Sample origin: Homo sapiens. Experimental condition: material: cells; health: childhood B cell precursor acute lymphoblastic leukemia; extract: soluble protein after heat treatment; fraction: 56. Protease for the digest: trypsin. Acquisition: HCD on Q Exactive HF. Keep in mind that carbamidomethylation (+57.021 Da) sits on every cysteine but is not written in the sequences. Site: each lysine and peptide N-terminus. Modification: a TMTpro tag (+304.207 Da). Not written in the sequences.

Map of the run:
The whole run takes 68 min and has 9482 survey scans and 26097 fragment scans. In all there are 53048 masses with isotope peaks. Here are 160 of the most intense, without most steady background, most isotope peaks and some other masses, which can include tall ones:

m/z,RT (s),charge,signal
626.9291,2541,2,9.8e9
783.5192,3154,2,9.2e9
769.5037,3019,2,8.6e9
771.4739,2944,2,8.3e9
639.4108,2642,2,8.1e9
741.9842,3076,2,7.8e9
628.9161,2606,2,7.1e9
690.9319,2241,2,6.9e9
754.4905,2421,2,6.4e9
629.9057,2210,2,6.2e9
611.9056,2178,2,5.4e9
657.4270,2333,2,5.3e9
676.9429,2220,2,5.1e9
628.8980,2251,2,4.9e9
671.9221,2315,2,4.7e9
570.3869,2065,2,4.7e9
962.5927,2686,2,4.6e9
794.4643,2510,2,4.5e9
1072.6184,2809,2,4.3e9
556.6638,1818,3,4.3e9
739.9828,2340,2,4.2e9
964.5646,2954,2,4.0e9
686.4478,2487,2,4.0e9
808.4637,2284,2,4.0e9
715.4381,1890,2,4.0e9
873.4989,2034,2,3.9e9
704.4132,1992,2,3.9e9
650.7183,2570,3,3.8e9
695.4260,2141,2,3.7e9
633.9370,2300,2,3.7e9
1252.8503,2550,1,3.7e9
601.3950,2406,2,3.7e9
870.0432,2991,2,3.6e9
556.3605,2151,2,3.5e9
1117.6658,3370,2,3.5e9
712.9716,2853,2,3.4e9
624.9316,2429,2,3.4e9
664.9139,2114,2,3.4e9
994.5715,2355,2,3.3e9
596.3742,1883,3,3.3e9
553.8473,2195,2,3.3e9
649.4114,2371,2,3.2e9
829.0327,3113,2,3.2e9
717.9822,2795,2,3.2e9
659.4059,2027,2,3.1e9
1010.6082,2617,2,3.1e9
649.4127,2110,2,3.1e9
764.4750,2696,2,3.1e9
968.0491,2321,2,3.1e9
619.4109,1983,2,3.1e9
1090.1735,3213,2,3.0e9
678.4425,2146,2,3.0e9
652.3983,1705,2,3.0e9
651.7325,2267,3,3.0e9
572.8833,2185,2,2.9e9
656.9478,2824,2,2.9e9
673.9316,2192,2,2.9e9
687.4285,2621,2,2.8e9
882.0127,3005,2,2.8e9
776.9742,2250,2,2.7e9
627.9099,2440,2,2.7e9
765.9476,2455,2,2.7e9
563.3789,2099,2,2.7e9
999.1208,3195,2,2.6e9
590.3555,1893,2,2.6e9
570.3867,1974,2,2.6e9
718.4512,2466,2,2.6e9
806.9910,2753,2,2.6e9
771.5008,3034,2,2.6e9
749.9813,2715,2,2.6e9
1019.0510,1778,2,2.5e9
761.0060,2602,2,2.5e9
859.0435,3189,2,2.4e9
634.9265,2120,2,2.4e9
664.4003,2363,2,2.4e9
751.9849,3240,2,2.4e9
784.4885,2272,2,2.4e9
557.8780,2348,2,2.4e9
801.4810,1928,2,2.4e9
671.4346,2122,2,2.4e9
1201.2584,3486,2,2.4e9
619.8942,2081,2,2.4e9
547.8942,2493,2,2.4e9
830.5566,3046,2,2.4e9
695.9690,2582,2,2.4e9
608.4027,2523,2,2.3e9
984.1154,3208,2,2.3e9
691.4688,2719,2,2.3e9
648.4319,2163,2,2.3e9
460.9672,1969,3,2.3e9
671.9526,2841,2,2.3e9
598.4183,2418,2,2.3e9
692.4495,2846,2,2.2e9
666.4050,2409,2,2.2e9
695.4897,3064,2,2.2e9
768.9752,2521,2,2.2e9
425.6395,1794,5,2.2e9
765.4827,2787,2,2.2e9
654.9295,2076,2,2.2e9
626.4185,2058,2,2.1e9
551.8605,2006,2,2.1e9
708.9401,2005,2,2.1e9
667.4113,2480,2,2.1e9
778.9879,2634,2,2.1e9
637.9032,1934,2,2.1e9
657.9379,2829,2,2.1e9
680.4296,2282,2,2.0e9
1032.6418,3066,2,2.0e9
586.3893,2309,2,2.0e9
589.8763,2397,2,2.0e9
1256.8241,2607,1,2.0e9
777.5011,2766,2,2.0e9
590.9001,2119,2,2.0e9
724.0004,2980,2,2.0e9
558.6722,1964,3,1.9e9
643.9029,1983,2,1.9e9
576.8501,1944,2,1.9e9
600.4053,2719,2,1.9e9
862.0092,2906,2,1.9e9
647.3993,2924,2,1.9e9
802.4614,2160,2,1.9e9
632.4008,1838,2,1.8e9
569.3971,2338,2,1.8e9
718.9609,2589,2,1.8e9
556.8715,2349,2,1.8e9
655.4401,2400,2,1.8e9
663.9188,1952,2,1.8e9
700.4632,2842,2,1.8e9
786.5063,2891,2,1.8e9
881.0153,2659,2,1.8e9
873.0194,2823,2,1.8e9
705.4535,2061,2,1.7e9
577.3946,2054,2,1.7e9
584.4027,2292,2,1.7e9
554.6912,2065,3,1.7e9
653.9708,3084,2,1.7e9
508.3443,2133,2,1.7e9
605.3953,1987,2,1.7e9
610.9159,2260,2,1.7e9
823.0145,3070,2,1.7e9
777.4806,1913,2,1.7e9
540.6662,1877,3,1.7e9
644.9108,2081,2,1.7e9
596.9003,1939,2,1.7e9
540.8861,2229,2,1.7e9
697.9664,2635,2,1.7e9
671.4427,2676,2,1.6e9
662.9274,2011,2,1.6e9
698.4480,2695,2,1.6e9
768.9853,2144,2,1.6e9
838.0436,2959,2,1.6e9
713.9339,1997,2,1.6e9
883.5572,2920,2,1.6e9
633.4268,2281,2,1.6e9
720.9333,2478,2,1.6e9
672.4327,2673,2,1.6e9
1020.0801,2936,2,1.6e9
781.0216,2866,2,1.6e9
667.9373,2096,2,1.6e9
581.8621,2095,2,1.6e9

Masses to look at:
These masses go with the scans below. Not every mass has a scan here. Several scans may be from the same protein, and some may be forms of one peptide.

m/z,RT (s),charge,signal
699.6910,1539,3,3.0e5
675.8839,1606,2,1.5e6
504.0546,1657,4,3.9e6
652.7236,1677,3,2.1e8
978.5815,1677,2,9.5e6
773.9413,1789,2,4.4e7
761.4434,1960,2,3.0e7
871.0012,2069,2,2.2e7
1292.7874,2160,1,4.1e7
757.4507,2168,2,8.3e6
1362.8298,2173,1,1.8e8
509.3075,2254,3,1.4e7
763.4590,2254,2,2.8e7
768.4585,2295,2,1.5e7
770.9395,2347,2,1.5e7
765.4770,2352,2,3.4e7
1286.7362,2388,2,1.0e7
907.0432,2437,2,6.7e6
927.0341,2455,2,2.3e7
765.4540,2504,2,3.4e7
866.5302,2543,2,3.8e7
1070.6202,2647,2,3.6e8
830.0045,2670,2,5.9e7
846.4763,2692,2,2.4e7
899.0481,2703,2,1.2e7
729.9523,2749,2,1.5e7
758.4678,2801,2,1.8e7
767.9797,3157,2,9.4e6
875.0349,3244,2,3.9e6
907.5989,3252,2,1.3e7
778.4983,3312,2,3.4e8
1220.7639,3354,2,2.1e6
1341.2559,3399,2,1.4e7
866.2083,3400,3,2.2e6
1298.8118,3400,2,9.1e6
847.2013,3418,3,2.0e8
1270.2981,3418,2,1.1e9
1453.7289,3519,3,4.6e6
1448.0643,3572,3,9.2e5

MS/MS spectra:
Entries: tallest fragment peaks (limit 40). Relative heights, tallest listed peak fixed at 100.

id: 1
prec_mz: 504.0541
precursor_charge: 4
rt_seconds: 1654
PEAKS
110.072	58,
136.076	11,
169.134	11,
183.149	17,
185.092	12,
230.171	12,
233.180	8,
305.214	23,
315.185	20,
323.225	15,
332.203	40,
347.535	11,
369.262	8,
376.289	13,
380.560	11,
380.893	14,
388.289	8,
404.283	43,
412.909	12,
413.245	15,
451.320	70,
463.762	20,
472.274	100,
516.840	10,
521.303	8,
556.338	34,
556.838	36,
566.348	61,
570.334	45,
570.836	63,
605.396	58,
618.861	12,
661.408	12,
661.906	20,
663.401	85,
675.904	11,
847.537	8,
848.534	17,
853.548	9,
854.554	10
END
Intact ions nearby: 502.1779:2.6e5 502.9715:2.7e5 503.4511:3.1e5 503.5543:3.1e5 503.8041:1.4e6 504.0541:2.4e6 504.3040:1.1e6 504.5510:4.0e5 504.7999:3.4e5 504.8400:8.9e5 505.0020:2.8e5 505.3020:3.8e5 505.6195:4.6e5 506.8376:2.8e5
Ion assignments:
- y1 +K, 451.32
- y2 +D, 566.35
- y3 +P, 663.40
- y3(2+), 332.20
- b5(2+), 472.27
- b5(3+), 315.19
- b6(3+) +P, 347.54
- b7(2+) +V, 570.33
- b7(3+), 380.56
- b8(2+) +P, 618.86
- b8(3+), 412.91
- b5-NH3(2+), 463.76
- tag ion, 305.21
- b7(3+) 13C, 380.89
- b8(3+) 13C, 413.25
- b7(2+) 13C, 570.84
Sequence: RRPNDPVPIPDK picked at isotope +1 [99%]
From: Sin3 histone deacetylase corepressor complex component SDS3 (SUDS3, Q9H7L9)

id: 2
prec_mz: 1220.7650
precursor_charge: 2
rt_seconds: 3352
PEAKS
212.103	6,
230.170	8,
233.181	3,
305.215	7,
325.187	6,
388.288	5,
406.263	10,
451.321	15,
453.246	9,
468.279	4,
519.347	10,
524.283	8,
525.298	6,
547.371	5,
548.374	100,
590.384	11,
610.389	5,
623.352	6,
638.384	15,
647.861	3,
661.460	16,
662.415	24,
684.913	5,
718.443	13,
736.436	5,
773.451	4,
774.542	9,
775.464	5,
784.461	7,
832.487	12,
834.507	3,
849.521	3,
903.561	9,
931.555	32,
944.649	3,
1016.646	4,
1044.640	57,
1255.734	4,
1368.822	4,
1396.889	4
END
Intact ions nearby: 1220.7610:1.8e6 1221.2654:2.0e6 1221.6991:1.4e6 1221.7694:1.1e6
Ion assignments:
- y1 +K, 451.32
- y2 +P, 548.37
- y3 +L, 661.46
- y4 +L, 774.54
- y6 +AV, 944.65
- y10, 1396.89
- b1 +T, 406.26
- b2 +I, 519.35
- b3 +A, 590.38
- b4 +Q, 718.44
- b5 +G, 775.46
- b6 +G, 832.49
- b7 +V, 931.56
- b8 +L, 1044.64
- b10 +PN, 1255.73
- b11 +I, 1368.82
- a7, 903.56
- a8, 1016.65
- int(PN), 212.10
- int(LPN), 325.19
- int(PNIQ), 453.25
- int(PNIQA), 524.28
- int(PNIQAV), 623.35
- tag ion, 305.22
Sequence: TIAQGGVLPNIQAVLLPK [99%]
From: Histone H2A type 1-A (H2AC1, Q96QV6) (or a close relative)

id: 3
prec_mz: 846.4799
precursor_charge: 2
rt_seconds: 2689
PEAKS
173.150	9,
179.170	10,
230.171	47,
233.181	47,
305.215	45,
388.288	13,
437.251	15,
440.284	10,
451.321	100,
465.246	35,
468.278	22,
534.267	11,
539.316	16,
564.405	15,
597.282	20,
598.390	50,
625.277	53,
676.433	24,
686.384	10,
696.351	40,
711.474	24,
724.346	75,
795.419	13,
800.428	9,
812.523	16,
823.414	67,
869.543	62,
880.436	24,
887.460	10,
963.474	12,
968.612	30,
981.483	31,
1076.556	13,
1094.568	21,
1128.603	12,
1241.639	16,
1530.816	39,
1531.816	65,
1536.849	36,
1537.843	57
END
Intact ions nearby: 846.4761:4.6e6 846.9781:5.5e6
Ion assignments:
- y1 +K, 451.32
- y2 +F, 598.39
- y3 +L, 711.47
- y4 +T, 812.52
- y5 +G, 869.54
- y6 +V, 968.61
- b1 +C, 465.25
- b2 +C, 625.28
- b3 +V, 724.35
- b4 +V, 823.41
- b5 +G, 880.44
- b6 +T, 981.48
- b7 +L, 1094.57
- b8 +F, 1241.64
- b6-H2O, 963.47
- b7-H2O, 1076.56
- a1, 437.25
- a2, 597.28
- a3, 696.35
- a4, 795.42
- tag ion, 305.22
Sequence: CCVVGTLFK [99%]
From: DNA polymerase delta subunit 2 (POLD2, P49005)

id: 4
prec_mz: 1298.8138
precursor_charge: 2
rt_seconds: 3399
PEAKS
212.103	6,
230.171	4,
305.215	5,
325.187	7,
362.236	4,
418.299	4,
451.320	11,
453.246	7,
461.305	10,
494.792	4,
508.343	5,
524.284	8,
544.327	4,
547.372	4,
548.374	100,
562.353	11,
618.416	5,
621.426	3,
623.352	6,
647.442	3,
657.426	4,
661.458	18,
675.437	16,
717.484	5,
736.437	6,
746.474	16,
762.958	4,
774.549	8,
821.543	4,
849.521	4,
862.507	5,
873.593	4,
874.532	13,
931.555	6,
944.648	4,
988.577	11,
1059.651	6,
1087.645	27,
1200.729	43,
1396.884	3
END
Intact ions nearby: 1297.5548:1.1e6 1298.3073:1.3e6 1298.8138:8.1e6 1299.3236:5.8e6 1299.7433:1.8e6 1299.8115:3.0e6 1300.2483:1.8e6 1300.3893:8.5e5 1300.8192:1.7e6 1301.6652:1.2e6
Compared with scan 2, this peptide measures about 156.10 Da heavier. The peaks in common include that scan's y1, y2, y3, y4, y6 and y10. Moved by the same mass: scan 2's b1 to 562.35 (b3 here), b2 to 675.44 (b4 here), b3 to 746.47 (b5 here), b4 to 874.53 (b6 here), b5 to 931.56 (b7 here).
Ion assignments:
- y1 +K, 451.32
- y2 +P, 548.37
- y3 +L, 661.46
- y4 +L, 774.55
- y6 +AV, 944.65
- y10, 1396.88
- b1 +G, 362.24
- b2 +V, 461.31
- b3 +T, 562.35
- b4 +I, 675.44
- b5 +A, 746.47
- b6 +Q, 874.53
- b7 +G, 931.56
- b8 +G, 988.58
- b9 +V, 1087.65
- b10 +L, 1200.73
- y18-H2O(2+), 1059.65
- b4-H2O, 657.43
- a4, 647.44
- int(PN), 212.10
- int(LPN), 325.19
- int(PNIQ), 453.25
- int(PNIQA), 524.28
- int(PNIQAV), 623.35
- tag ion, 305.22
Sequence: GVTIAQGGVLPNIQAVLLPK [99%]
From: Histone H2A type 1-A (H2AC1, Q96QV6) (or a close relative)

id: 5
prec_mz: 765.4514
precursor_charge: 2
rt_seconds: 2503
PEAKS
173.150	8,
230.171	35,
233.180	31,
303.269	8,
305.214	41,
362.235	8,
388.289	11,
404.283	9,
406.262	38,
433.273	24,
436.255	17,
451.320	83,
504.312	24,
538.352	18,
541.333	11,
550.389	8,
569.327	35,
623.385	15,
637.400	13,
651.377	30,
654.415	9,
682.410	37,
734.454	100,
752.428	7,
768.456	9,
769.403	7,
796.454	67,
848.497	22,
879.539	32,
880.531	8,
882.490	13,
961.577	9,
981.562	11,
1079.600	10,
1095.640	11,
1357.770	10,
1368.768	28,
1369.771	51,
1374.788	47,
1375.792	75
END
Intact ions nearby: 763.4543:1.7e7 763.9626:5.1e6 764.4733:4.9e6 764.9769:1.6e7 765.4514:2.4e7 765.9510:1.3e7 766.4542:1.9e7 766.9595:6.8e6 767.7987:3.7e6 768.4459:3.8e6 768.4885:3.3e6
Ion assignments:
- y1 +K, 451.32
- y2 +W, 637.40
- y3 +P, 734.45
- y4 +N, 848.50
- y5 +L, 961.58
- b1 +T, 406.26
- b2 +Y, 569.33
- b3 +L, 682.41
- b4 +N, 796.45
- a2, 541.33
- a3, 654.42
- a4, 768.46
- tag ion, 305.21
Sequence: TYLNPWK [99%]
From: Serine/threonine-protein kinase Chk1 (CHEK1, O14757)

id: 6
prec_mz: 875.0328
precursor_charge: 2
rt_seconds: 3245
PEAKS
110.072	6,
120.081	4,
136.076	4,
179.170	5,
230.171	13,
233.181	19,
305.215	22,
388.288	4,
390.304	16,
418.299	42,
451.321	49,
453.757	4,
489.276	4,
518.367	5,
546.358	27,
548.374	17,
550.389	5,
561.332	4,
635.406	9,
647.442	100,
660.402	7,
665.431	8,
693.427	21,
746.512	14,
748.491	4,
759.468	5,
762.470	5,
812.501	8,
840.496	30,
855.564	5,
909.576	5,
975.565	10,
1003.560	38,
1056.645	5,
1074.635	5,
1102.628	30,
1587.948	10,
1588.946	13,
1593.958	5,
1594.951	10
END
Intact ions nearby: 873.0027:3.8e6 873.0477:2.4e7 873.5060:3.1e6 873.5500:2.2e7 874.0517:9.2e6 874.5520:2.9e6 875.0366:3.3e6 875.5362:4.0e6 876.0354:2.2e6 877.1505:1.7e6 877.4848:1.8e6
Ion assignments:
- y1 +K, 451.32
- y2 +V, 550.39
- y3 +P, 647.44
- y4 +V, 746.51
- y5 +Y, 909.58
- y6 +F, 1056.65
- b1 +L, 418.30
- b2 +Q, 546.36
- b3 +F, 693.43
- b4 +F, 840.50
- b5 +Y, 1003.56
- b6 +V, 1102.63
- a1, 390.30
- a2, 518.37
- a3, 665.43
- a4, 812.50
- a5, 975.57
- a6, 1074.64
- imm(F), 120.08
- imm(Y), 136.08
- tag ion, 305.22
Sequence: LQFFYVPVK [99%]
From: Phosphoinositide 3-kinase regulatory subunit 5 (PIK3R5, Q8WYR1)

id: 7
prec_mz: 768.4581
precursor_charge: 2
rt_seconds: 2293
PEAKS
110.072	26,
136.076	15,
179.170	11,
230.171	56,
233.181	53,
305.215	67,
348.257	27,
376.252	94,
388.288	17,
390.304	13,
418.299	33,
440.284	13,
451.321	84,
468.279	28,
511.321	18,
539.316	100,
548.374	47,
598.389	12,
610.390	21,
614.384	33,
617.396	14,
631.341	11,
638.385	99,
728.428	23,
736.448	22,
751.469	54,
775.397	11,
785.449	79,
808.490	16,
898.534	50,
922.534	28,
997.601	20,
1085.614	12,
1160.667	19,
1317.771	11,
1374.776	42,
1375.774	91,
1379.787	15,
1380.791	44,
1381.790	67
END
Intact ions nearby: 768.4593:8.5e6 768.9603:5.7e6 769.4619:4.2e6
Ion assignments:
- y1 +K, 451.32
- y2 +Y, 614.38
- y3 +N, 728.43
- y4 +G, 785.45
- y5 +L, 898.53
- y6 +V, 997.60
- y7 +Y, 1160.67
- b1 +A, 376.25
- b2 +Y, 539.32
- b3 +V, 638.39
- b4 +L, 751.47
- b5 +G, 808.49
- b6 +N, 922.53
- a1, 348.26
- a2, 511.32
- a3, 610.39
- imm(Y), 136.08
- tag ion, 305.22
Sequence: AYVLGNYK [99%]
From: RING finger protein unkempt homolog (UNK, Q9C0B0)

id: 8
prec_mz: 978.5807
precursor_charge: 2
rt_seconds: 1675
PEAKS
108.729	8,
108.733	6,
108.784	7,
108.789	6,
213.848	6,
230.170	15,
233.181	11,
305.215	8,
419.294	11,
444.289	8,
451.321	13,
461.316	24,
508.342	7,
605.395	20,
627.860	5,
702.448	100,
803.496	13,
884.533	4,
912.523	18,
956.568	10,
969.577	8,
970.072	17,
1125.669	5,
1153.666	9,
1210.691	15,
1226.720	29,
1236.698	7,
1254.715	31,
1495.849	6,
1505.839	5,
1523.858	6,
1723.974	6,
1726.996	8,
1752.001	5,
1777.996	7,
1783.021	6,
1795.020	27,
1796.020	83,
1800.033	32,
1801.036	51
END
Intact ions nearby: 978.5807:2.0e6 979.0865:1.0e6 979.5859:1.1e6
Ion assignments:
- y1 +K, 451.32
- y2 +G, 508.34
- y3 +P, 605.40
- y4 +P, 702.45
- y5 +T, 803.50
- y12, 1495.85
- b1 +R, 461.32
- b6, 912.52
- b8 +LQ, 1153.67
- b9 +T, 1254.72
- b9(2+), 627.86
- b12 +PPG, 1505.84
- b9-H2O, 1236.70
- a6, 884.53
- a8, 1125.67
- a9, 1226.72
- precursor-H2O(2+), 969.58
- precursor-NH3(2+), 970.07
- tag ion, 305.22
Sequence: RPAGPELQTPPGK [99%]
From: Inner nuclear membrane protein Man1 (LEMD3, Q9Y2U8)

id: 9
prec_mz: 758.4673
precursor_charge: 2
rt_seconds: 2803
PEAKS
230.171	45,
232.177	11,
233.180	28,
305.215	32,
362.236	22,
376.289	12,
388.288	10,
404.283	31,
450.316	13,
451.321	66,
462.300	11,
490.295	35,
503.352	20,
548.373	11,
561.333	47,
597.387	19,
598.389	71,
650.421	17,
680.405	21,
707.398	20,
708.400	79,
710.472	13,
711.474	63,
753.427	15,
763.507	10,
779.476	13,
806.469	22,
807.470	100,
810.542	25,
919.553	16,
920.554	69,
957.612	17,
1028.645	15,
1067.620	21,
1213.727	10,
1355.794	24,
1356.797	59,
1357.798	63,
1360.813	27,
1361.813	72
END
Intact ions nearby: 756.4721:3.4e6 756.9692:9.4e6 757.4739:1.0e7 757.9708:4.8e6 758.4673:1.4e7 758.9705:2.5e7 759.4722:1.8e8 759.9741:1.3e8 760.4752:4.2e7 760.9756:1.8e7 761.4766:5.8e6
Ion assignments:
- y1 +K, 451.32
- y4 +GNM, 753.43
- b1 +V, 404.28
- b2 +V, 503.35
- b3 +F, 650.42
- b4 +L, 763.51
- a1, 376.29
- tag ion, 305.22
Sequence: VVFLGNMK [90%]
From: Coronin-2B (CORO2B, Q9UQ03)

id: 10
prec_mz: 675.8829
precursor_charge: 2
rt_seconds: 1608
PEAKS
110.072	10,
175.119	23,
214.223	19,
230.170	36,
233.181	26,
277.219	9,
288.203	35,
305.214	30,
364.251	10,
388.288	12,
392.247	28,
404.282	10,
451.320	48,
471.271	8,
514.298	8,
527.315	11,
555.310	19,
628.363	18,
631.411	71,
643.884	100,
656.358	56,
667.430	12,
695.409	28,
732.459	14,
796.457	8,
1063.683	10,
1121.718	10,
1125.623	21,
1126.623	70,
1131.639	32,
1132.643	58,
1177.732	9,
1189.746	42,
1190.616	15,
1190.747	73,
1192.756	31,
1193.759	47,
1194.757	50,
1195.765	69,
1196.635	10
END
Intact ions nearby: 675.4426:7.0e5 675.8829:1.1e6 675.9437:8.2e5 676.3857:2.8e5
Ion assignments: none made
Sequence: no peptide assigned

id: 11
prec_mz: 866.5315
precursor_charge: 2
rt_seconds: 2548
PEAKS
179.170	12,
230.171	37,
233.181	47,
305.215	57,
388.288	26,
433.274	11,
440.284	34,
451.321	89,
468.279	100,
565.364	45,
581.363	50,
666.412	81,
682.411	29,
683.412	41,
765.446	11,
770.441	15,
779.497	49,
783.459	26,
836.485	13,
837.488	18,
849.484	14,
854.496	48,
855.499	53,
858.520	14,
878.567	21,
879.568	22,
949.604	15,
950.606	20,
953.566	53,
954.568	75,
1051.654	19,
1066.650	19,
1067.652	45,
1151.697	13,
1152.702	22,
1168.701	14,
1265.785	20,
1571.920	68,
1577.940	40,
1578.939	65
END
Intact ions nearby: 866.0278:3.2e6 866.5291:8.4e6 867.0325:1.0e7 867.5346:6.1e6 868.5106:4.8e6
Ion assignments:
- y1 +K, 451.32
- y2 +N, 565.36
- y3 +T, 666.41
- y4 +I, 779.50
- y5 +V, 878.57
- y6 +A, 949.60
- y8 +TT, 1151.70
- b1 +Y, 468.28
- b2 +L, 581.36
- b3 +T, 682.41
- b4 +T, 783.46
- b5 +A, 854.50
- b6 +V, 953.57
- b7 +I, 1066.65
- b4-H2O, 765.45
- b5-H2O, 836.49
- a1, 440.28
- tag ion, 305.22
- y5 13C, 879.57
Sequence: YLTTAVITNK [99%]
From: Eukaryotic translation initiation factor 3 subunit E (EIF3E, P60228)

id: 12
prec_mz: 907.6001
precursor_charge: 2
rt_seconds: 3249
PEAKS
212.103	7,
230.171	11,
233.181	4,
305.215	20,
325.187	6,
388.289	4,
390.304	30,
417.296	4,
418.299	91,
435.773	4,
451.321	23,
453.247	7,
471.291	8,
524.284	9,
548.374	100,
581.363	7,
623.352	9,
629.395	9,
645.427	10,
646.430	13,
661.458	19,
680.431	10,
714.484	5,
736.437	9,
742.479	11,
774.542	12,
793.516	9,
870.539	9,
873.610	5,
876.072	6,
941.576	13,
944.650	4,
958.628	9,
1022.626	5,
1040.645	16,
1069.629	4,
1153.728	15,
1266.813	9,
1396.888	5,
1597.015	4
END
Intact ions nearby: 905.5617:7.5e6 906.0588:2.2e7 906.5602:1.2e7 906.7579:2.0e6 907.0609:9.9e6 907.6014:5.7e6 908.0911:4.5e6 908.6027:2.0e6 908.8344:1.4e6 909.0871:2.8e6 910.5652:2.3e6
Relative to scan 2, this peptide measures about 626.33 Da lighter. The peaks in common include that scan's y1, y2, y3, y4, y6 and y10. Moved by the same mass: that scan's b8 to 418.30 (b1 here), b10 to 629.40 (b3 here), b11 to 742.48 (b4 here).
Ion assignments:
- y1 +K, 451.32
- y2 +P, 548.37
- y3 +L, 661.46
- y4 +L, 774.54
- y5 +V, 873.61
- y6 +A, 944.65
- y10, 1396.89
- b1 +L, 418.30
- b3 +PN, 629.40
- b4 +I, 742.48
- b5 +Q, 870.54
- b6 +A, 941.58
- b7 +V, 1040.65
- b8 +L, 1153.73
- b9 +L, 1266.81
- b7-H2O, 1022.63
- a1, 390.30
- a4, 714.48
- int(PN), 212.10
- int(PNI), 325.19
- int(PNIQ), 453.25
- int(PNIQA), 524.28
- int(PNIQAV), 623.35
- tag ion, 305.22
Sequence: LPNIQAVLLPK [90%]
From: Histone H2A type 1-A (H2AC1, Q96QV6) (or a close relative)

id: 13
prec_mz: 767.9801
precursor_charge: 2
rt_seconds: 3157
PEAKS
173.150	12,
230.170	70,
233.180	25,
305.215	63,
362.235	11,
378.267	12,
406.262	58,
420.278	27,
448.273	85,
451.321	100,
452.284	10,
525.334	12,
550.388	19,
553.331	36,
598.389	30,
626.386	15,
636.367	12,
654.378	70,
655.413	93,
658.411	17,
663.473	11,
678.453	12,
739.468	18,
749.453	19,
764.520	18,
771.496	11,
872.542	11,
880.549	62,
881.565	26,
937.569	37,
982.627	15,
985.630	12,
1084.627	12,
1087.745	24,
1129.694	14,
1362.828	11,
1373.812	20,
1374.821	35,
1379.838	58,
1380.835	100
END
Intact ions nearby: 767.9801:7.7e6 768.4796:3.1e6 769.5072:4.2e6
Ion assignments:
- y1 +K, 451.32
- y2 +F, 598.39
- y3 +G, 655.41
- y6 +TLL, 982.63
- y7 +F, 1129.69
- b1 +T, 406.26
- b2 +F, 553.33
- b3 +T, 654.38
- b5 +LL, 880.55
- b6 +G, 937.57
- b7 +F, 1084.63
- b3-H2O, 636.37
- b4-H2O, 749.45
- a1, 378.27
- a2, 525.33
- a3, 626.39
- tag ion, 305.22
Sequence: TFTLLGFK [99%]
From: Unconventional myosin-Vc (MYO5C, Q9NQX4)

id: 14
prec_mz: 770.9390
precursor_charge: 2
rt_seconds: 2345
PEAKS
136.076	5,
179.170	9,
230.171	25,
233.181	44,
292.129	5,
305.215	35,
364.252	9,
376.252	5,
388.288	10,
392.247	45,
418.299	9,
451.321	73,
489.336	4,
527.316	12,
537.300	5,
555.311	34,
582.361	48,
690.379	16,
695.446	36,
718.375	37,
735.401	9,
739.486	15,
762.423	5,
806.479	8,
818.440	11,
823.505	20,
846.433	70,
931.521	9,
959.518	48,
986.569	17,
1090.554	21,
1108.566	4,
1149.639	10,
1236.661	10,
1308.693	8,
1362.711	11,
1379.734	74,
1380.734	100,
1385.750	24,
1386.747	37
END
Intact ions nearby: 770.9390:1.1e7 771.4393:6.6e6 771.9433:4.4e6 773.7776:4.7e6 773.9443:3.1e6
Ion assignments:
- y1 +K, 451.32
- y2 +M, 582.36
- y3 +L, 695.45
- y4 +Q, 823.51
- y5 +Y, 986.57
- y6 +Y, 1149.64
- b1 +S, 392.25
- b2 +Y, 555.31
- b3 +Y, 718.38
- b4 +Q, 846.43
- b5 +L, 959.52
- b6 +M, 1090.55
- y4-NH3, 806.48
- b2-H2O, 537.30
- a1, 364.25
- a2, 527.32
- a3, 690.38
- a4, 818.44
- a5, 931.52
- precursor-NH3(2+), 762.42
- int(YQ), 292.13
- imm(Y), 136.08
- tag ion, 305.22
Sequence: SYYQLMK [99%]
From: Spermidine synthase (SRM, P19623)

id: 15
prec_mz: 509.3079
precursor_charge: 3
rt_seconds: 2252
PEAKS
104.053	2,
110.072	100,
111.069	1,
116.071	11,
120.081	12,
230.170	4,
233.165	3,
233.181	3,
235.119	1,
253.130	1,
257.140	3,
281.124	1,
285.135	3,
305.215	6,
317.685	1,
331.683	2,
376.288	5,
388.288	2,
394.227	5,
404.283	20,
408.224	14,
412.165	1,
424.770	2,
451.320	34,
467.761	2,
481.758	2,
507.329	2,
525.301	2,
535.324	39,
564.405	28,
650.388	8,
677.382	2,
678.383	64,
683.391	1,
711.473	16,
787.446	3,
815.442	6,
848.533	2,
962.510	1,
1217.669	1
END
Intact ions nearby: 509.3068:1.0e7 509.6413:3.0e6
Ion assignments:
- y1 +K, 451.32
- y2 +I, 564.41
- y3 +F, 711.47
- y4 +H, 848.53
- y4(2+), 424.77
- b1 +V, 404.28
- b2 +M, 535.32
- b3 +E(me), 678.38
- b4 +H, 815.44
- b4(2+), 408.22
- b5 +F, 962.51
- b5(2+), 481.76
- a1, 376.29
- a2, 507.33
- a3, 650.39
- a4, 787.45
- int(E(me)H-CO), 253.13
- int(HF-CO), 257.14
- int(E(me)H), 281.12
- int(HF), 285.14
- int(ME(me)H), 412.17
- imm(M), 104.05
- imm(H), 110.07
- imm(F), 120.08
- tag ion, 305.22
Sequence: VME(me)HFIK [90%]
From: Endoplasmic reticulum chaperone BiP (HSPA5, P11021)

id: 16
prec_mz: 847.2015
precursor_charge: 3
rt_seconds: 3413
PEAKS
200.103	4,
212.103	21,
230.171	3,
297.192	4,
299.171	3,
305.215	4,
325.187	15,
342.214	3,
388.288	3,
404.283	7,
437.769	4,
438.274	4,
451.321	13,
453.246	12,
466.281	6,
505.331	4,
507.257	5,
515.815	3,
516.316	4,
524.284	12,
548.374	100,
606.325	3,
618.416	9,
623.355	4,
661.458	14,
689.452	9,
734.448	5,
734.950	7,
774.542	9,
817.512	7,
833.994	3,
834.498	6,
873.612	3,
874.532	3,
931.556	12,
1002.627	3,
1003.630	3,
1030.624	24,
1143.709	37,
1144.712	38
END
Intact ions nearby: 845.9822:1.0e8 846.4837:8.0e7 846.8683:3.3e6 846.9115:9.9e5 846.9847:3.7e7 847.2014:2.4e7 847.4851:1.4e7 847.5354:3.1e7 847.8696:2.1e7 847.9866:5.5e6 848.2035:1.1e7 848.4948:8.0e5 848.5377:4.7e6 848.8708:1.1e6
Against scan 4, the neutral mass is about 57.03 Da lighter. The peaks in common include scan 4's y1, y2, y3 and y4. Moved by the same mass: scan 4's b2 to 404.28 (b1 here), b3 to 505.33 (b2 here), b4 to 618.42 (b3 here), b5 to 689.45 (b4 here), b6 to 817.51 (b5 here).
Ion assignments:
- y1 +K, 451.32
- y2 +P, 548.37
- y3 +L, 661.46
- y4 +L, 774.54
- y5 +V, 873.61
- b1 +V, 404.28
- b2 +T, 505.33
- b3 +I, 618.42
- b4 +A, 689.45
- b5 +Q, 817.51
- b6 +G, 874.53
- b7 +G, 931.56
- b8 +V, 1030.62
- b9 +L, 1143.71
- a8, 1002.63
- int(AQ), 200.10
- int(PN), 212.10
- int(QAV), 299.17
- int(LPN), 325.19
- int(LPNI), 438.27
- int(PNIQ), 453.25
- int(PNIQA), 524.28
- int(PNIQAV), 623.36
- tag ion, 305.22
- a8 13C, 1003.63
- b9 13C, 1144.71
Sequence: VTIAQGGVLPNIQAVLLPK [99%]
From: Histone H2A type 1-A (H2AC1, Q96QV6) (or a close relative)

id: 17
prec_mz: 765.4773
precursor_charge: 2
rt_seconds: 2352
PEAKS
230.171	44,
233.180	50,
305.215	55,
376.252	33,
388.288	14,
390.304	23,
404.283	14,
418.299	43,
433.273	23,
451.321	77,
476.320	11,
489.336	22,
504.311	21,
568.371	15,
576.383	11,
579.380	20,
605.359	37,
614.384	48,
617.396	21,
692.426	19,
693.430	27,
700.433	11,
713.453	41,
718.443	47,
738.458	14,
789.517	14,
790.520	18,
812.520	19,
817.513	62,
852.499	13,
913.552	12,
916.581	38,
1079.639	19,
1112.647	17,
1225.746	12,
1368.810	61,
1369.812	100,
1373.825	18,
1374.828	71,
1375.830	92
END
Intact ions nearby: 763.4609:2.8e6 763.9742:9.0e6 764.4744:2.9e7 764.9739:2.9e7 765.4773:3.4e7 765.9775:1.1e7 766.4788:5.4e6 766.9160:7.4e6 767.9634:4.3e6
Ion assignments:
- y1 +K, 451.32
- y2 +Y, 614.38
- y3 +V, 713.45
- y4 +V, 812.52
- b1 +A, 376.25
- b2 +G, 433.27
- b3 +A, 504.31
- b4 +T, 605.36
- b5 +L, 718.44
- b6 +V, 817.51
- b7 +V, 916.58
- b8 +Y, 1079.64
- b5-H2O, 700.43
- a3, 476.32
- a6, 789.52
- tag ion, 305.22
Sequence: AGATLVVYK [90%]
From: F-box only protein 42 (FBXO42, Q6P3S6)

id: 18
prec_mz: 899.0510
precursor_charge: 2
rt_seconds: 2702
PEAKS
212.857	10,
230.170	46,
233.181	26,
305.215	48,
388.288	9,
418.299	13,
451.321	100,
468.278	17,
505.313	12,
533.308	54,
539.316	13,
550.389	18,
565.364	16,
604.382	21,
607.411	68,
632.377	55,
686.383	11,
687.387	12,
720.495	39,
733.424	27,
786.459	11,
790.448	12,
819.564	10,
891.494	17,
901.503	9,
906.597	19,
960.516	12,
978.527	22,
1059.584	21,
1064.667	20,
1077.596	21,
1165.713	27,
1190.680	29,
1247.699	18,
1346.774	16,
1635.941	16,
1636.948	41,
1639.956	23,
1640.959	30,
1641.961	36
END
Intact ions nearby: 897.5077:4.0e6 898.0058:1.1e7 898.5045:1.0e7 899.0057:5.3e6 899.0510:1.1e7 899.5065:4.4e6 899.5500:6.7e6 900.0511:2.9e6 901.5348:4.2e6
Ion assignments:
- y1 +K, 451.32
- y2 +V, 550.39
- y3 +G, 607.41
- y4 +L, 720.50
- y5 +V, 819.56
- y6 +S, 906.60
- y8 +GT, 1064.67
- y9 +T, 1165.71
- b2 +PM, 533.31
- b3 +V, 632.38
- b4 +T, 733.42
- b5 +G, 790.45
- b6 +T, 891.49
- b7 +S, 978.53
- b8 +V, 1077.60
- b9 +L, 1190.68
- b10 +G, 1247.70
- b11 +V, 1346.77
- b7-H2O, 960.52
- b8-H2O, 1059.58
- a2, 505.31
- a3, 604.38
- tag ion, 305.22
Sequence: PMVTGTSVLGVK [90%]
From: Proteasome subunit beta type-4 (PSMB4, P28070)

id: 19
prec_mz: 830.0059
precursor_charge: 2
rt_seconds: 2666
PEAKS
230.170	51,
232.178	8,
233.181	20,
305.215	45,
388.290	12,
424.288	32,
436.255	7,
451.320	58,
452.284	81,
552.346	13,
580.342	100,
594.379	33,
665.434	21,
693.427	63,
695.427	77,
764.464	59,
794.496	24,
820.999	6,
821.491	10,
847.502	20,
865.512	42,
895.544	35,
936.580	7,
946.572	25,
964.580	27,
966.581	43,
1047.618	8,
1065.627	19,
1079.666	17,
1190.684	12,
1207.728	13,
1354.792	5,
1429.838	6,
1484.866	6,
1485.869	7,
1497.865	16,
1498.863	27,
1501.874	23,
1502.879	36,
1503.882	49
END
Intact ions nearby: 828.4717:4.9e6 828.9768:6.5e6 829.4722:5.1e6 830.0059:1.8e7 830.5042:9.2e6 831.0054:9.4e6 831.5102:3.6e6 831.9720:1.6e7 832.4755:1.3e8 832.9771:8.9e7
Ion assignments:
- y1 +K, 451.32
- y2 +E(me), 594.38
- y3 +T, 695.43
- y4 +V, 794.50
- y5 +T, 895.54
- y6 +A, 966.58
- y7 +I, 1079.67
- y8 +Q, 1207.73
- b1 +F, 452.28
- b2 +Q, 580.34
- b3 +I, 693.43
- b4 +A, 764.46
- b5 +T, 865.51
- b6 +V, 964.58
- b7 +T, 1065.63
- b5-H2O, 847.50
- b6-H2O, 946.57
- b7-H2O, 1047.62
- b8-H2O, 1190.68
- a1, 424.29
- a2, 552.35
- a3, 665.43
- a6, 936.58
- precursor-H2O(2+), 821.00
- precursor-NH3(2+), 821.49
- tag ion, 305.22
Sequence: FQIATVTE(me)K [90%]
From: Proteasome subunit beta type-4 (PSMB4, P28070)

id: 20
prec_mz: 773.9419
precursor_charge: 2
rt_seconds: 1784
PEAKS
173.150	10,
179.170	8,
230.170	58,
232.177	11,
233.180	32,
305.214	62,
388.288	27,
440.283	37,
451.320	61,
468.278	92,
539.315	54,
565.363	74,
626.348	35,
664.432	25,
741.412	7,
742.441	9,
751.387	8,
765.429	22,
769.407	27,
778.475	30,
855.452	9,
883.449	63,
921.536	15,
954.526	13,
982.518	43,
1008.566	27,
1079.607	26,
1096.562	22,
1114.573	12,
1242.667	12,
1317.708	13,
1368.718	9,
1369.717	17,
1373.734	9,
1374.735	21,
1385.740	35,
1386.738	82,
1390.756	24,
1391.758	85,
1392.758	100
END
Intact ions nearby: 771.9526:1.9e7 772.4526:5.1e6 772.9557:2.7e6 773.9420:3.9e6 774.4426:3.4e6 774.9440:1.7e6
Ion assignments:
- y1 +K, 451.32
- y2 +N, 565.36
- y3 +V, 664.43
- y4 +N, 778.48
- y5 +E(me), 921.54
- y6 +S, 1008.57
- y7 +A, 1079.61
- b1 +Y, 468.28
- b2 +A, 539.32
- b3 +S, 626.35
- b4 +E(me), 769.41
- b5 +N, 883.45
- b6 +V, 982.52
- b7 +N, 1096.56
- a1, 440.28
- a4, 741.41
- a5, 855.45
- a6, 954.53
- precursor-NH3(2+), 765.43
- tag ion, 305.21
Sequence: YASE(me)NVNK [90%]
From: Ras-related protein Rab-1A (RAB1A, P62820) (or a close relative)

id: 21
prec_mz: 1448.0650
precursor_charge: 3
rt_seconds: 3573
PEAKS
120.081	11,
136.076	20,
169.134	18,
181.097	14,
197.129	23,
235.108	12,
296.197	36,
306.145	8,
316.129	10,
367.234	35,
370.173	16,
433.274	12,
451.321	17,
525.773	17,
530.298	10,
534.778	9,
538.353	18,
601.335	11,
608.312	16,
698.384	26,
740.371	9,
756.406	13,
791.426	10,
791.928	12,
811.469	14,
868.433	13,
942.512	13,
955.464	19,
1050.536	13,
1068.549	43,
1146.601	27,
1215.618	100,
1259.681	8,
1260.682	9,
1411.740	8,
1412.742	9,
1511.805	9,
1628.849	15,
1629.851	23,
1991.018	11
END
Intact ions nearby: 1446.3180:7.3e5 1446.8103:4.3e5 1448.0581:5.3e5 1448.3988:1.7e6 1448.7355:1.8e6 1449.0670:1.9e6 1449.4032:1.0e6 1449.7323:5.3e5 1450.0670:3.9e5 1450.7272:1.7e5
Ion assignments:
- y1 +K, 451.32
- y2 +S, 538.35
- y3 +C, 698.38
- y4 +L, 811.47
- y5 +M, 942.51
- y7 +GF, 1146.60
- y8 +I, 1259.68
- y12, 1628.85
- b1 +Q, 433.27
- b3 +FC, 740.37
- b4 +Q, 868.43
- b5 +S, 955.46
- b6 +L, 1068.55
- b7 +F, 1215.62
- b9 +PV, 1411.74
- b6-H2O, 1050.54
- int(PV-CO), 169.13
- int(PV), 197.13
- int(AY), 235.11
- int(PVV), 296.20
- int(AYA), 306.15
- int(PVVA), 367.23
- int(PSGQ), 370.17
- int(PVVAY), 530.30
- int(PVVAYA), 601.34
- imm(F), 120.08
- imm(Y), 136.08
- y8 13C, 1260.68
- b9 13C, 1412.74
- y12 13C, 1629.85
Sequence: QFCQSLFPVVAYAYCTIPTYPSGQIGFMLCSK [90%]
From: Spermidine synthase (SRM, P19623)

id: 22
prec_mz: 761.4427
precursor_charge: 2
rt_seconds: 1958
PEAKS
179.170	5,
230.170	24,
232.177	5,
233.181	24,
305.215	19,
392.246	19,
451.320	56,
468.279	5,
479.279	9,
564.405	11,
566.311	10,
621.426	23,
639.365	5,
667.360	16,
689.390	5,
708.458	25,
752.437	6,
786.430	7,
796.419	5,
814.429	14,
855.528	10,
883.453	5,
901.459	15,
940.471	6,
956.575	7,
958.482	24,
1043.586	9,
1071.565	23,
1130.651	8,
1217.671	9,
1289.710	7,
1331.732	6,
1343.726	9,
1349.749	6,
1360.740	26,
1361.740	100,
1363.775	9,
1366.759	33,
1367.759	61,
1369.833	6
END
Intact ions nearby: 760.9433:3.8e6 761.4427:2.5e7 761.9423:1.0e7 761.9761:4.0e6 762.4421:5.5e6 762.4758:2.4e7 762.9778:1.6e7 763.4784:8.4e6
Ion assignments:
- y1 +K, 451.32
- y2 +I, 564.41
- y3 +G, 621.43
- y4 +S, 708.46
- y5 +F, 855.53
- y6 +T, 956.58
- b1 +S, 392.25
- b2 +S, 479.28
- b3 +S, 566.31
- b4 +T, 667.36
- b5 +F, 814.43
- b6 +S, 901.46
- b7 +G, 958.48
- b8 +I, 1071.57
- b5-H2O, 796.42
- b6-H2O, 883.45
- b7-H2O, 940.47
- a4, 639.37
- a5, 786.43
- precursor-H2O(2+), 752.44
- tag ion, 305.22
Sequence: SSSTFSGIK [99%]
From: Cohesin subunit SA-2 (STAG2, Q8N3U4)

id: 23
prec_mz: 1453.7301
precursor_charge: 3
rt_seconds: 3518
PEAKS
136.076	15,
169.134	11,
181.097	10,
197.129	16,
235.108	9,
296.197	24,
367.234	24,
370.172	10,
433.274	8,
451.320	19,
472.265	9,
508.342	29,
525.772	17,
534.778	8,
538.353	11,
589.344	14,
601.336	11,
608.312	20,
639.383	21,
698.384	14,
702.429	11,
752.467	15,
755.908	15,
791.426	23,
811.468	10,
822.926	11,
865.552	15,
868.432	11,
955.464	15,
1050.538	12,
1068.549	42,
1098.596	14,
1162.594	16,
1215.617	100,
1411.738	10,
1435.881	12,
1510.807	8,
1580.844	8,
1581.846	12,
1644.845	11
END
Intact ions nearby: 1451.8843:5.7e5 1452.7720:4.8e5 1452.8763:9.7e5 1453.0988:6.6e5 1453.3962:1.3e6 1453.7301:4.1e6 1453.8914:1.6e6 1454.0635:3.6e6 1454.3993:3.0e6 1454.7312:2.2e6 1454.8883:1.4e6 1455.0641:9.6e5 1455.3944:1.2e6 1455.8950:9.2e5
Ion assignments:
- y1 +K, 451.32
- y2 +S, 538.35
- y3 +C, 698.38
- y4 +L, 811.47
- y7 +GFM(ox), 1162.59
- y12, 1644.85
- y12(2+), 822.93
- b1 +Q, 433.27
- b4 +FCQ, 868.43
- b5 +S, 955.46
- b6 +L, 1068.55
- b7 +F, 1215.62
- b9 +PV, 1411.74
- b10 +V, 1510.81
- b11 +A, 1581.85
- y7-CH4SO, 1098.60
- y12-CH4SO, 1580.84
- b6-H2O, 1050.54
- int(PV-CO), 169.13
- int(PV), 197.13
- int(AY), 235.11
- int(PVV), 296.20
- int(PVVA), 367.23
- int(PSGQ), 370.17
- int(PVVAYA), 601.34
- imm(Y), 136.08
Sequence: QFCQSLFPVVAYAYCTIPTYPSGQIGFM(ox)LCSK picked at isotope +1 [90%]
From: Spermidine synthase (SRM, P19623)

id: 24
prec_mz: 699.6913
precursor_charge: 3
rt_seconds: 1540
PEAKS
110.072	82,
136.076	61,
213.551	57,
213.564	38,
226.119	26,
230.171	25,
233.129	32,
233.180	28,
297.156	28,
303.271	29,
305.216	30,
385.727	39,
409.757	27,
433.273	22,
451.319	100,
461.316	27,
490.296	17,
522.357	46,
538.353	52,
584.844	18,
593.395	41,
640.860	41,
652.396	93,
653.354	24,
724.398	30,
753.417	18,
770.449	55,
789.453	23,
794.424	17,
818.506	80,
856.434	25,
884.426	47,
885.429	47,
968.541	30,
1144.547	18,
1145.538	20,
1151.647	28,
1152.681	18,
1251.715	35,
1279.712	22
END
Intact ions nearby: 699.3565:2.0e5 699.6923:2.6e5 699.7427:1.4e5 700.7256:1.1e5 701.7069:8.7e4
Ion assignments:
- y1 +K, 451.32
- y2 +S, 538.35
- y3 +N, 652.40
- y4 +H, 789.45
- b1 +Q, 433.27
- b2 +G, 490.30
- b3 +Y, 653.35
- b4 +A, 724.40
- b5 +C, 884.43
- b7 +PY, 1144.55
- a5, 856.43
- imm(H), 110.07
- imm(Y), 136.08
- tag ion, 305.22
- b5 13C, 885.43
Sequence: QGYACPYYHNSK picked at isotope +1 [99%]
From: RING finger protein unkempt homolog (UNK, Q9C0B0)

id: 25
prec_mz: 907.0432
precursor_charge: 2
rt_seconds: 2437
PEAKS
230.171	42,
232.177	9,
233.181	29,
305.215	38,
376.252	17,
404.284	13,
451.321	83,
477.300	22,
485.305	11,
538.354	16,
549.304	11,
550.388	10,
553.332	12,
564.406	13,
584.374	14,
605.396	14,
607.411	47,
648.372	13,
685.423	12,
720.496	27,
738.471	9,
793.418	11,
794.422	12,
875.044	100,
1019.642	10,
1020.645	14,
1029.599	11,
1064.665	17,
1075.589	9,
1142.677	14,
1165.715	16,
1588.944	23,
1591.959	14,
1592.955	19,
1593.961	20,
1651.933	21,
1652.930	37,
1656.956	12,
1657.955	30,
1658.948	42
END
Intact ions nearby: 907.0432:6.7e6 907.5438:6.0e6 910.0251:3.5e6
Relative to scan 18, this peptide measures about 15.98 Da heavier. Recurring here: scan 18's y1, y2, y3, y4, y8 and y9. Moved by the same mass: scan 18's b2 to 549.30, b3 to 648.37.
Ion assignments:
- y1 +K, 451.32
- y2 +V, 550.39
- y3 +G, 607.41
- y4 +L, 720.50
- y8, 1064.67
- y9 +T, 1165.72
- b2 +PM(ox), 549.30
- b3 +V, 648.37
- b2-CH4SO, 485.31
- b3-CH4SO, 584.37
- b4-CH4SO, 685.42
- b8-CH4SO, 1029.60
- b8-H2O, 1075.59
- b9-CH4SO, 1142.68
- precursor-CH4SO(2+), 875.04
- tag ion, 305.22
Sequence: PM(ox)VTGTSVLGVK [98%]
From: Proteasome subunit beta type-4 (PSMB4, P28070)

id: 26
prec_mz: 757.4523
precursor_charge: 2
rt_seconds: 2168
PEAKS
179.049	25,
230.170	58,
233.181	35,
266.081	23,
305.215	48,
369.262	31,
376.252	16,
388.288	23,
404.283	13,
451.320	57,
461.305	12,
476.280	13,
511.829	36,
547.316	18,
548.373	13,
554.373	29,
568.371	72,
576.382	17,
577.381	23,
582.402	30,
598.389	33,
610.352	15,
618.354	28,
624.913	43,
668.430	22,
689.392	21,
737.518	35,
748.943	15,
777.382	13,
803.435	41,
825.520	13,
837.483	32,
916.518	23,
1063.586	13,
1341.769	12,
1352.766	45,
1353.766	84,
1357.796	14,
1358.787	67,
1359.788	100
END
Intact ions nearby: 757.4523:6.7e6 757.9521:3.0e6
Ion assignments:
- y1 +K, 451.32
- y2 +F, 598.39
- y4 +NI, 825.52
- b2 +GN, 476.28
- b3 +A, 547.32
- b4 +A, 618.35
- b5 +A, 689.39
- b6 +N, 803.44
- b7 +I, 916.52
- b8 +F, 1063.59
- precursor-NH3(2+), 748.94
- tag ion, 305.22
Sequence: GNAAANIFK [99%]
From: Baculoviral IAP repeat-containing protein 2 (BIRC2, Q13490)

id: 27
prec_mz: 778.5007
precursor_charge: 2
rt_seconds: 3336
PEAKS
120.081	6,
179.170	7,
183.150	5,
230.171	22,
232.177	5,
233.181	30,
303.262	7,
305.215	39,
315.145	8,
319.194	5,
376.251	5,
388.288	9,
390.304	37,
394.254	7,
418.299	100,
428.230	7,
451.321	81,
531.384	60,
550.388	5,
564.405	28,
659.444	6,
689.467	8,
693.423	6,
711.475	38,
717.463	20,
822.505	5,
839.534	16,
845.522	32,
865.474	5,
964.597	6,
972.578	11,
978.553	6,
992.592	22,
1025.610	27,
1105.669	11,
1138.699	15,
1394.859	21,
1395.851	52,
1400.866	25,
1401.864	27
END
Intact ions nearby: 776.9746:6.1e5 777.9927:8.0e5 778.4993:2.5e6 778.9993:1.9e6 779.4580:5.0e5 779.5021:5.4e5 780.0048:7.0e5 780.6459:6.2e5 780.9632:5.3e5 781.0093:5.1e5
Ion assignments:
- y1 +K, 451.32
- y2 +I, 564.41
- y3 +F, 711.48
- y4 +Q, 839.53
- y5 +W, 1025.61
- y6 +I, 1138.70
- b1 +I, 418.30
- b2 +I, 531.38
- b3 +W, 717.46
- b4 +Q, 845.52
- b5 +F, 992.59
- b6 +I, 1105.67
- y4-NH3, 822.51
- a1, 390.30
- a3, 689.47
- a5, 964.60
- int(WQ), 315.15
- int(IWQ), 428.23
- imm(F), 120.08
- tag ion, 305.22
Sequence: IIWQFIK [99%]
From: Isocitrate dehydrogenase [NADP], mitochondrial (IDH2, P48735)

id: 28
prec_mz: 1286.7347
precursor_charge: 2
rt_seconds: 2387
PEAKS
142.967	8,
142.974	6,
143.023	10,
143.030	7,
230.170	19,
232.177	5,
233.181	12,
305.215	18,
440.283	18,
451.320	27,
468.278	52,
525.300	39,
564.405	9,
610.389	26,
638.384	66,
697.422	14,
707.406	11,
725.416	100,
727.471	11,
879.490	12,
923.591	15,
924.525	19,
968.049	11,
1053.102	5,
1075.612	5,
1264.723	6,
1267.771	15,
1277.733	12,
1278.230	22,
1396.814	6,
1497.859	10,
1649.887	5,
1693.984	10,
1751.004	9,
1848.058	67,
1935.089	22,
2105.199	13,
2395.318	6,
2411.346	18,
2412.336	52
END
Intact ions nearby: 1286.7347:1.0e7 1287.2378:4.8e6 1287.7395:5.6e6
Ion assignments:
- y1 +K, 451.32
- y2 +L, 564.41
- y3 +Y, 727.47
- y5 +PV, 923.59
- y8 +STR, 1267.77
- y9 +E, 1396.81
- y10 +T, 1497.86
- y12 +PV, 1693.98
- y13 +G, 1751.00
- y14 +P, 1848.06
- y14(2+), 924.53
- y15 +S, 1935.09
- y15(2+), 968.05
- y17 +GL, 2105.20
- y17(2+), 1053.10
- b1 +Y, 468.28
- b2 +G, 525.30
- b3 +L, 638.38
- b4 +S, 725.42
- b6 +PG, 879.49
- b8 +PV, 1075.61
- b13, 1649.89
- b4-H2O, 707.41
- a1, 440.28
- a3, 610.39
- a4, 697.42
- precursor-H2O(2+), 1277.73
- precursor-NH3(2+), 1278.23
- tag ion, 305.22
Sequence: YGLSPGPVTESTRPVYLK [99%]
From: Inner nuclear membrane protein Man1 (LEMD3, Q9Y2U8)

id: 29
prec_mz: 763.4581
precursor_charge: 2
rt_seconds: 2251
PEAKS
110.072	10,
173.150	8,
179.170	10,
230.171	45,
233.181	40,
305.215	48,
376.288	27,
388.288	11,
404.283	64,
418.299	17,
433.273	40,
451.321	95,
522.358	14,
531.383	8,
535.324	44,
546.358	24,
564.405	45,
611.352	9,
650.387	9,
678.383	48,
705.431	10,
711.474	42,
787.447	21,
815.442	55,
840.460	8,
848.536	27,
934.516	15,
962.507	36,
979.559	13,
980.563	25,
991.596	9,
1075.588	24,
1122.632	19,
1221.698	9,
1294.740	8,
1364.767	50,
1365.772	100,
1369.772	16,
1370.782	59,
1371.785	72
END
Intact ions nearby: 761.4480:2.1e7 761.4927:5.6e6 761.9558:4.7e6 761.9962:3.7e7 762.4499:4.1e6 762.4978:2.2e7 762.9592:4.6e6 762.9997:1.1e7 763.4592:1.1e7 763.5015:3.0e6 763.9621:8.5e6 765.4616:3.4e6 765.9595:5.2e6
The same neutral mass as scan 15, at another charge and at about the same time. Recurring here: that scan's b2, b3, b4, b5, y1, y2, y3 and y4.
Ion assignments:
- y1 +K, 451.32
- y2 +I, 564.41
- y3 +F, 711.47
- y4 +H, 848.54
- y5 +E(me), 991.60
- y6 +M, 1122.63
- b1 +V, 404.28
- b2 +M, 535.32
- b3 +E(me), 678.38
- b4 +H, 815.44
- b5 +F, 962.51
- b6 +I, 1075.59
- a1, 376.29
- a3, 650.39
- a4, 787.45
- a5, 934.52
- imm(H), 110.07
- tag ion, 305.22
Sequence: VME(me)HFIK [90%]
From: Endoplasmic reticulum chaperone BiP (HSPA5, P11021)

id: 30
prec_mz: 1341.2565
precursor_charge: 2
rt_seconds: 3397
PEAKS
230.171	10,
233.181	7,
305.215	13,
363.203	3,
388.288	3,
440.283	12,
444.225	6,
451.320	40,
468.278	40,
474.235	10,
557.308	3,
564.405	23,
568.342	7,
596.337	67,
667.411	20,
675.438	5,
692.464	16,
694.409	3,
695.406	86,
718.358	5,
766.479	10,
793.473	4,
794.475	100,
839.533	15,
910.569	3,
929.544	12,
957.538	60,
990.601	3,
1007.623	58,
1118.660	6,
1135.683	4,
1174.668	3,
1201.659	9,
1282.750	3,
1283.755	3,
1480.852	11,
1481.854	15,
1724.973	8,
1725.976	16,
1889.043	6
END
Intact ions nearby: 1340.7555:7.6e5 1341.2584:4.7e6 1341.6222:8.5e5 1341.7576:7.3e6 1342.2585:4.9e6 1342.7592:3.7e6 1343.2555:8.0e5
Ion assignments:
- y1 +K, 451.32
- y2 +L, 564.41
- y3 +Q, 692.46
- y4 +F, 839.53
- y5 +A, 910.57
- y6 +P, 1007.62
- y7 +Q, 1135.68
- y8 +F, 1282.75
- y10 +PT, 1480.85
- y12 +PF, 1724.97
- b1 +Y, 468.28
- b2 +Q, 596.34
- b3 +V, 695.41
- b4 +V, 794.48
- b5 +Y, 957.54
- b7 +PF, 1201.66
- y3-NH3, 675.44
- y6-NH3, 990.60
- y7-NH3, 1118.66
- a1, 440.28
- a2, 568.34
- a3, 667.41
- a4, 766.48
- a5, 929.54
- int(FQPA), 444.23
- int(PTFQ), 474.24
- int(PAFQL), 557.31
- int(PFPTFQ), 718.36
- tag ion, 305.22
- y8 13C, 1283.76
- y10 13C, 1481.85
- y12 13C, 1725.98
Sequence: YQVVYPFPTFQPAFQLK [99%]
From: DDB1- and CUL4-associated factor 15 (DCAF15, Q66K64)

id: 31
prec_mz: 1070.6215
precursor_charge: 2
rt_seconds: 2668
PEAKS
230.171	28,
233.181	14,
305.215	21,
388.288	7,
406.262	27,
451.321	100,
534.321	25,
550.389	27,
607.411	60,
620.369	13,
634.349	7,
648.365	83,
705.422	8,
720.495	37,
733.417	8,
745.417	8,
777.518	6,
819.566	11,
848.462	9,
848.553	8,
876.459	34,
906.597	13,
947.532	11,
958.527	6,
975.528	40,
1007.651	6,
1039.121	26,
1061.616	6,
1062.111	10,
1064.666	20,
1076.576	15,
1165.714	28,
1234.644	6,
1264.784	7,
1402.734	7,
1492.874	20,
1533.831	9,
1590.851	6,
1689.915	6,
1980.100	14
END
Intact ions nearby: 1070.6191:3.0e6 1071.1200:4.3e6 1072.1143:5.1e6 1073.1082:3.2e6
Against scan 18, the neutral mass is about 343.14 Da heavier. Recurring here: scan 18's y1, y2, y3, y4, y5, y6, y8 and y9. Shifted by that mass: scan 18's b2 to 876.46 (b5 here), b3 to 975.53 (b6 here), b4 to 1076.58 (b7 here), b6 to 1234.64 (b9 here), b9 to 1533.83 (b12 here).
Ion assignments:
- y1 +K, 451.32
- y2 +V, 550.39
- y3 +G, 607.41
- y4 +L, 720.50
- y5 +V, 819.57
- y6 +S, 906.60
- y7 +T, 1007.65
- y8 +G, 1064.67
- y9 +T, 1165.71
- y10 +V, 1264.78
- y12 +PM, 1492.87
- b1 +T, 406.26
- b2 +Q, 534.32
- b3 +N, 648.37
- b4 +P, 745.42
- b5 +M, 876.46
- b6 +V, 975.53
- b7 +T, 1076.58
- b9 +GT, 1234.64
- b12 +SVL, 1533.83
- b13 +G, 1590.85
- b14 +V, 1689.92
- b11-H2O, 1402.73
- a3, 620.37
- a5, 848.46
- a6, 947.53
- precursor-H2O(2+), 1061.62
- precursor-NH3(2+), 1062.11
- tag ion, 305.22
Sequence: TQNPMVTGTSVLGVK [99%]
From: Proteasome subunit beta type-4 (PSMB4, P28070)

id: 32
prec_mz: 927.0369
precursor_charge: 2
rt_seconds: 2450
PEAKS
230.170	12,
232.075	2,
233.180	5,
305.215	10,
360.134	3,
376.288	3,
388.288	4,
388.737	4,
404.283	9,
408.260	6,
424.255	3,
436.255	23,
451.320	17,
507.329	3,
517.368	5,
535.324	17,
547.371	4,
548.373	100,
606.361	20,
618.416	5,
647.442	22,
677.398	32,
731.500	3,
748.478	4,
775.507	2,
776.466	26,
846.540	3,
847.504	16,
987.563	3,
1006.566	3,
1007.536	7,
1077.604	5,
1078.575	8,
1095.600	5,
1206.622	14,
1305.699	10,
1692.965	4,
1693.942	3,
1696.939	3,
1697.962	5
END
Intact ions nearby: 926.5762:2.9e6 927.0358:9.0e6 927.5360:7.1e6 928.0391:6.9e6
Ion assignments:
- y1 +K, 451.32
- y2 +P, 548.37
- y3 +V, 647.44
- y4 +Q, 775.51
- y5 +A, 846.54
- y6 +C, 1006.57
- y7 +A, 1077.60
- b1 +M, 436.26
- b2 +V, 535.32
- b3 +A, 606.36
- b4 +A, 677.40
- b5 +V, 776.47
- b6 +A, 847.50
- b7 +C, 1007.54
- b8 +A, 1078.58
- b9 +Q, 1206.62
- b10 +V, 1305.70
- a1, 408.26
- a2, 507.33
- int(AC), 232.08
- int(CAQ), 360.13
- tag ion, 305.22
Sequence: MVAAVACAQVPK [99%]
From: Methylcrotonoyl-CoA carboxylase beta chain, mitochondrial (MCCC2, Q9HCC0)

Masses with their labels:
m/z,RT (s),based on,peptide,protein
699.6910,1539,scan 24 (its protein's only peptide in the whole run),QGYACPYYHNSK picked at isotope +1,UNK (rests on one peptide)
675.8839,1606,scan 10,unknown,-
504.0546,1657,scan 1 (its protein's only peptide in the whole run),RRPNDPVPIPDK picked at isotope +1,SUDS3 (rests on one peptide)
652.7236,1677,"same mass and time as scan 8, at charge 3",RPAGPELQTPPGK,LEMD3
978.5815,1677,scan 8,RPAGPELQTPPGK,LEMD3
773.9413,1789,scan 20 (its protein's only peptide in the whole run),YASE(me)NVNK,RAB1A (or a close relative) (rests on one peptide)
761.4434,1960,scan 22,SSSTFSGIK,STAG2
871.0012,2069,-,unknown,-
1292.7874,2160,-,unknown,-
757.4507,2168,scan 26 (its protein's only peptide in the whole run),GNAAANIFK,BIRC2 (rests on one peptide)
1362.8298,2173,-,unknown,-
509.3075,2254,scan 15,VME(me)HFIK,HSPA5
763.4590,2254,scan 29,VME(me)HFIK,HSPA5
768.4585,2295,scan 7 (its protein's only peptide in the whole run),AYVLGNYK,UNK (rests on one peptide)
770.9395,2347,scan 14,SYYQLMK,SRM
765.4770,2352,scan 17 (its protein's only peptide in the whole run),AGATLVVYK,FBXO42 (rests on one peptide)
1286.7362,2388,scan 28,YGLSPGPVTESTRPVYLK,LEMD3
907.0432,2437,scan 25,PM(ox)VTGTSVLGVK,PSMB4
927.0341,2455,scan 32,MVAAVACAQVPK,MCCC2
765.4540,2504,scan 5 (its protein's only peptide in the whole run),TYLNPWK,CHEK1 (rests on one peptide)
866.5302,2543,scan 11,YLTTAVITNK,EIF3E
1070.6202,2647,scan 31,TQNPMVTGTSVLGVK,PSMB4
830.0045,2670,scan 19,FQIATVTE(me)K,PSMB4
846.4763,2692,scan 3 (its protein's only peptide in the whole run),CCVVGTLFK,POLD2 (rests on one peptide)
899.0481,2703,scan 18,PMVTGTSVLGVK,PSMB4
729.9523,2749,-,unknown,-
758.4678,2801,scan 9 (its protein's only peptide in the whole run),VVFLGNMK,CORO2B (rests on one peptide)
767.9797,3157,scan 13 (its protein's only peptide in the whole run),TFTLLGFK,MYO5C (rests on one peptide)
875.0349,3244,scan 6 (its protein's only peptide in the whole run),LQFFYVPVK,PIK3R5 (rests on one peptide)
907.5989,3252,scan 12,LPNIQAVLLPK,H2AC1 (or a close relative)
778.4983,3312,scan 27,IIWQFIK,IDH2
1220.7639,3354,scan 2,TIAQGGVLPNIQAVLLPK,H2AC1 (or a close relative)
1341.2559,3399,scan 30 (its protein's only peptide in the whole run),YQVVYPFPTFQPAFQLK,DCAF15 (rests on one peptide)
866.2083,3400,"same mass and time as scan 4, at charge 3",GVTIAQGGVLPNIQAVLLPK,H2AC1 (or a close relative)
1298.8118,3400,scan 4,GVTIAQGGVLPNIQAVLLPK,H2AC1 (or a close relative)
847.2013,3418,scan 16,VTIAQGGVLPNIQAVLLPK,H2AC1 (or a close relative)
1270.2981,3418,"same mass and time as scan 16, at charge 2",VTIAQGGVLPNIQAVLLPK,H2AC1 (or a close relative)
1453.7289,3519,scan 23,QFCQSLFPVVAYAYCTIPTYPSGQIGFM(ox)LCSK picked at isotope +1,SRM
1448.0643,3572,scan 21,QFCQSLFPVVAYAYCTIPTYPSGQIGFMLCSK,SRM

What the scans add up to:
- Scans 2, 4, 12 and 16: 4 peptides of Histone H2A type 1-A (H2AC1, Q96QV6). These scans cover residues 100-119 of its 131 residues. Each could also come from a close relative.
- Scans 7 and 24: 2 peptides of RING finger protein unkempt homolog (UNK, Q9C0B0). These scans cover residues 210-217 and 230-241 of its 810 residues.
- Scans 8 and 28: 2 peptides of Inner nuclear membrane protein Man1 (LEMD3, Q9Y2U8). These scans cover residues 24-41 and 201-213 of its 911 residues.
- Scans 14, 21 and 23: 2 peptides of Spermidine synthase (SRM, P19623). These scans cover residues 188-194 and 222-253 of its 302 residues.
- Scans 18, 19, 25 and 31: 3 peptides of Proteasome subunit beta type-4 (PSMB4, P28070). These scans cover residues 46-60 and 232-240 of its 264 residues.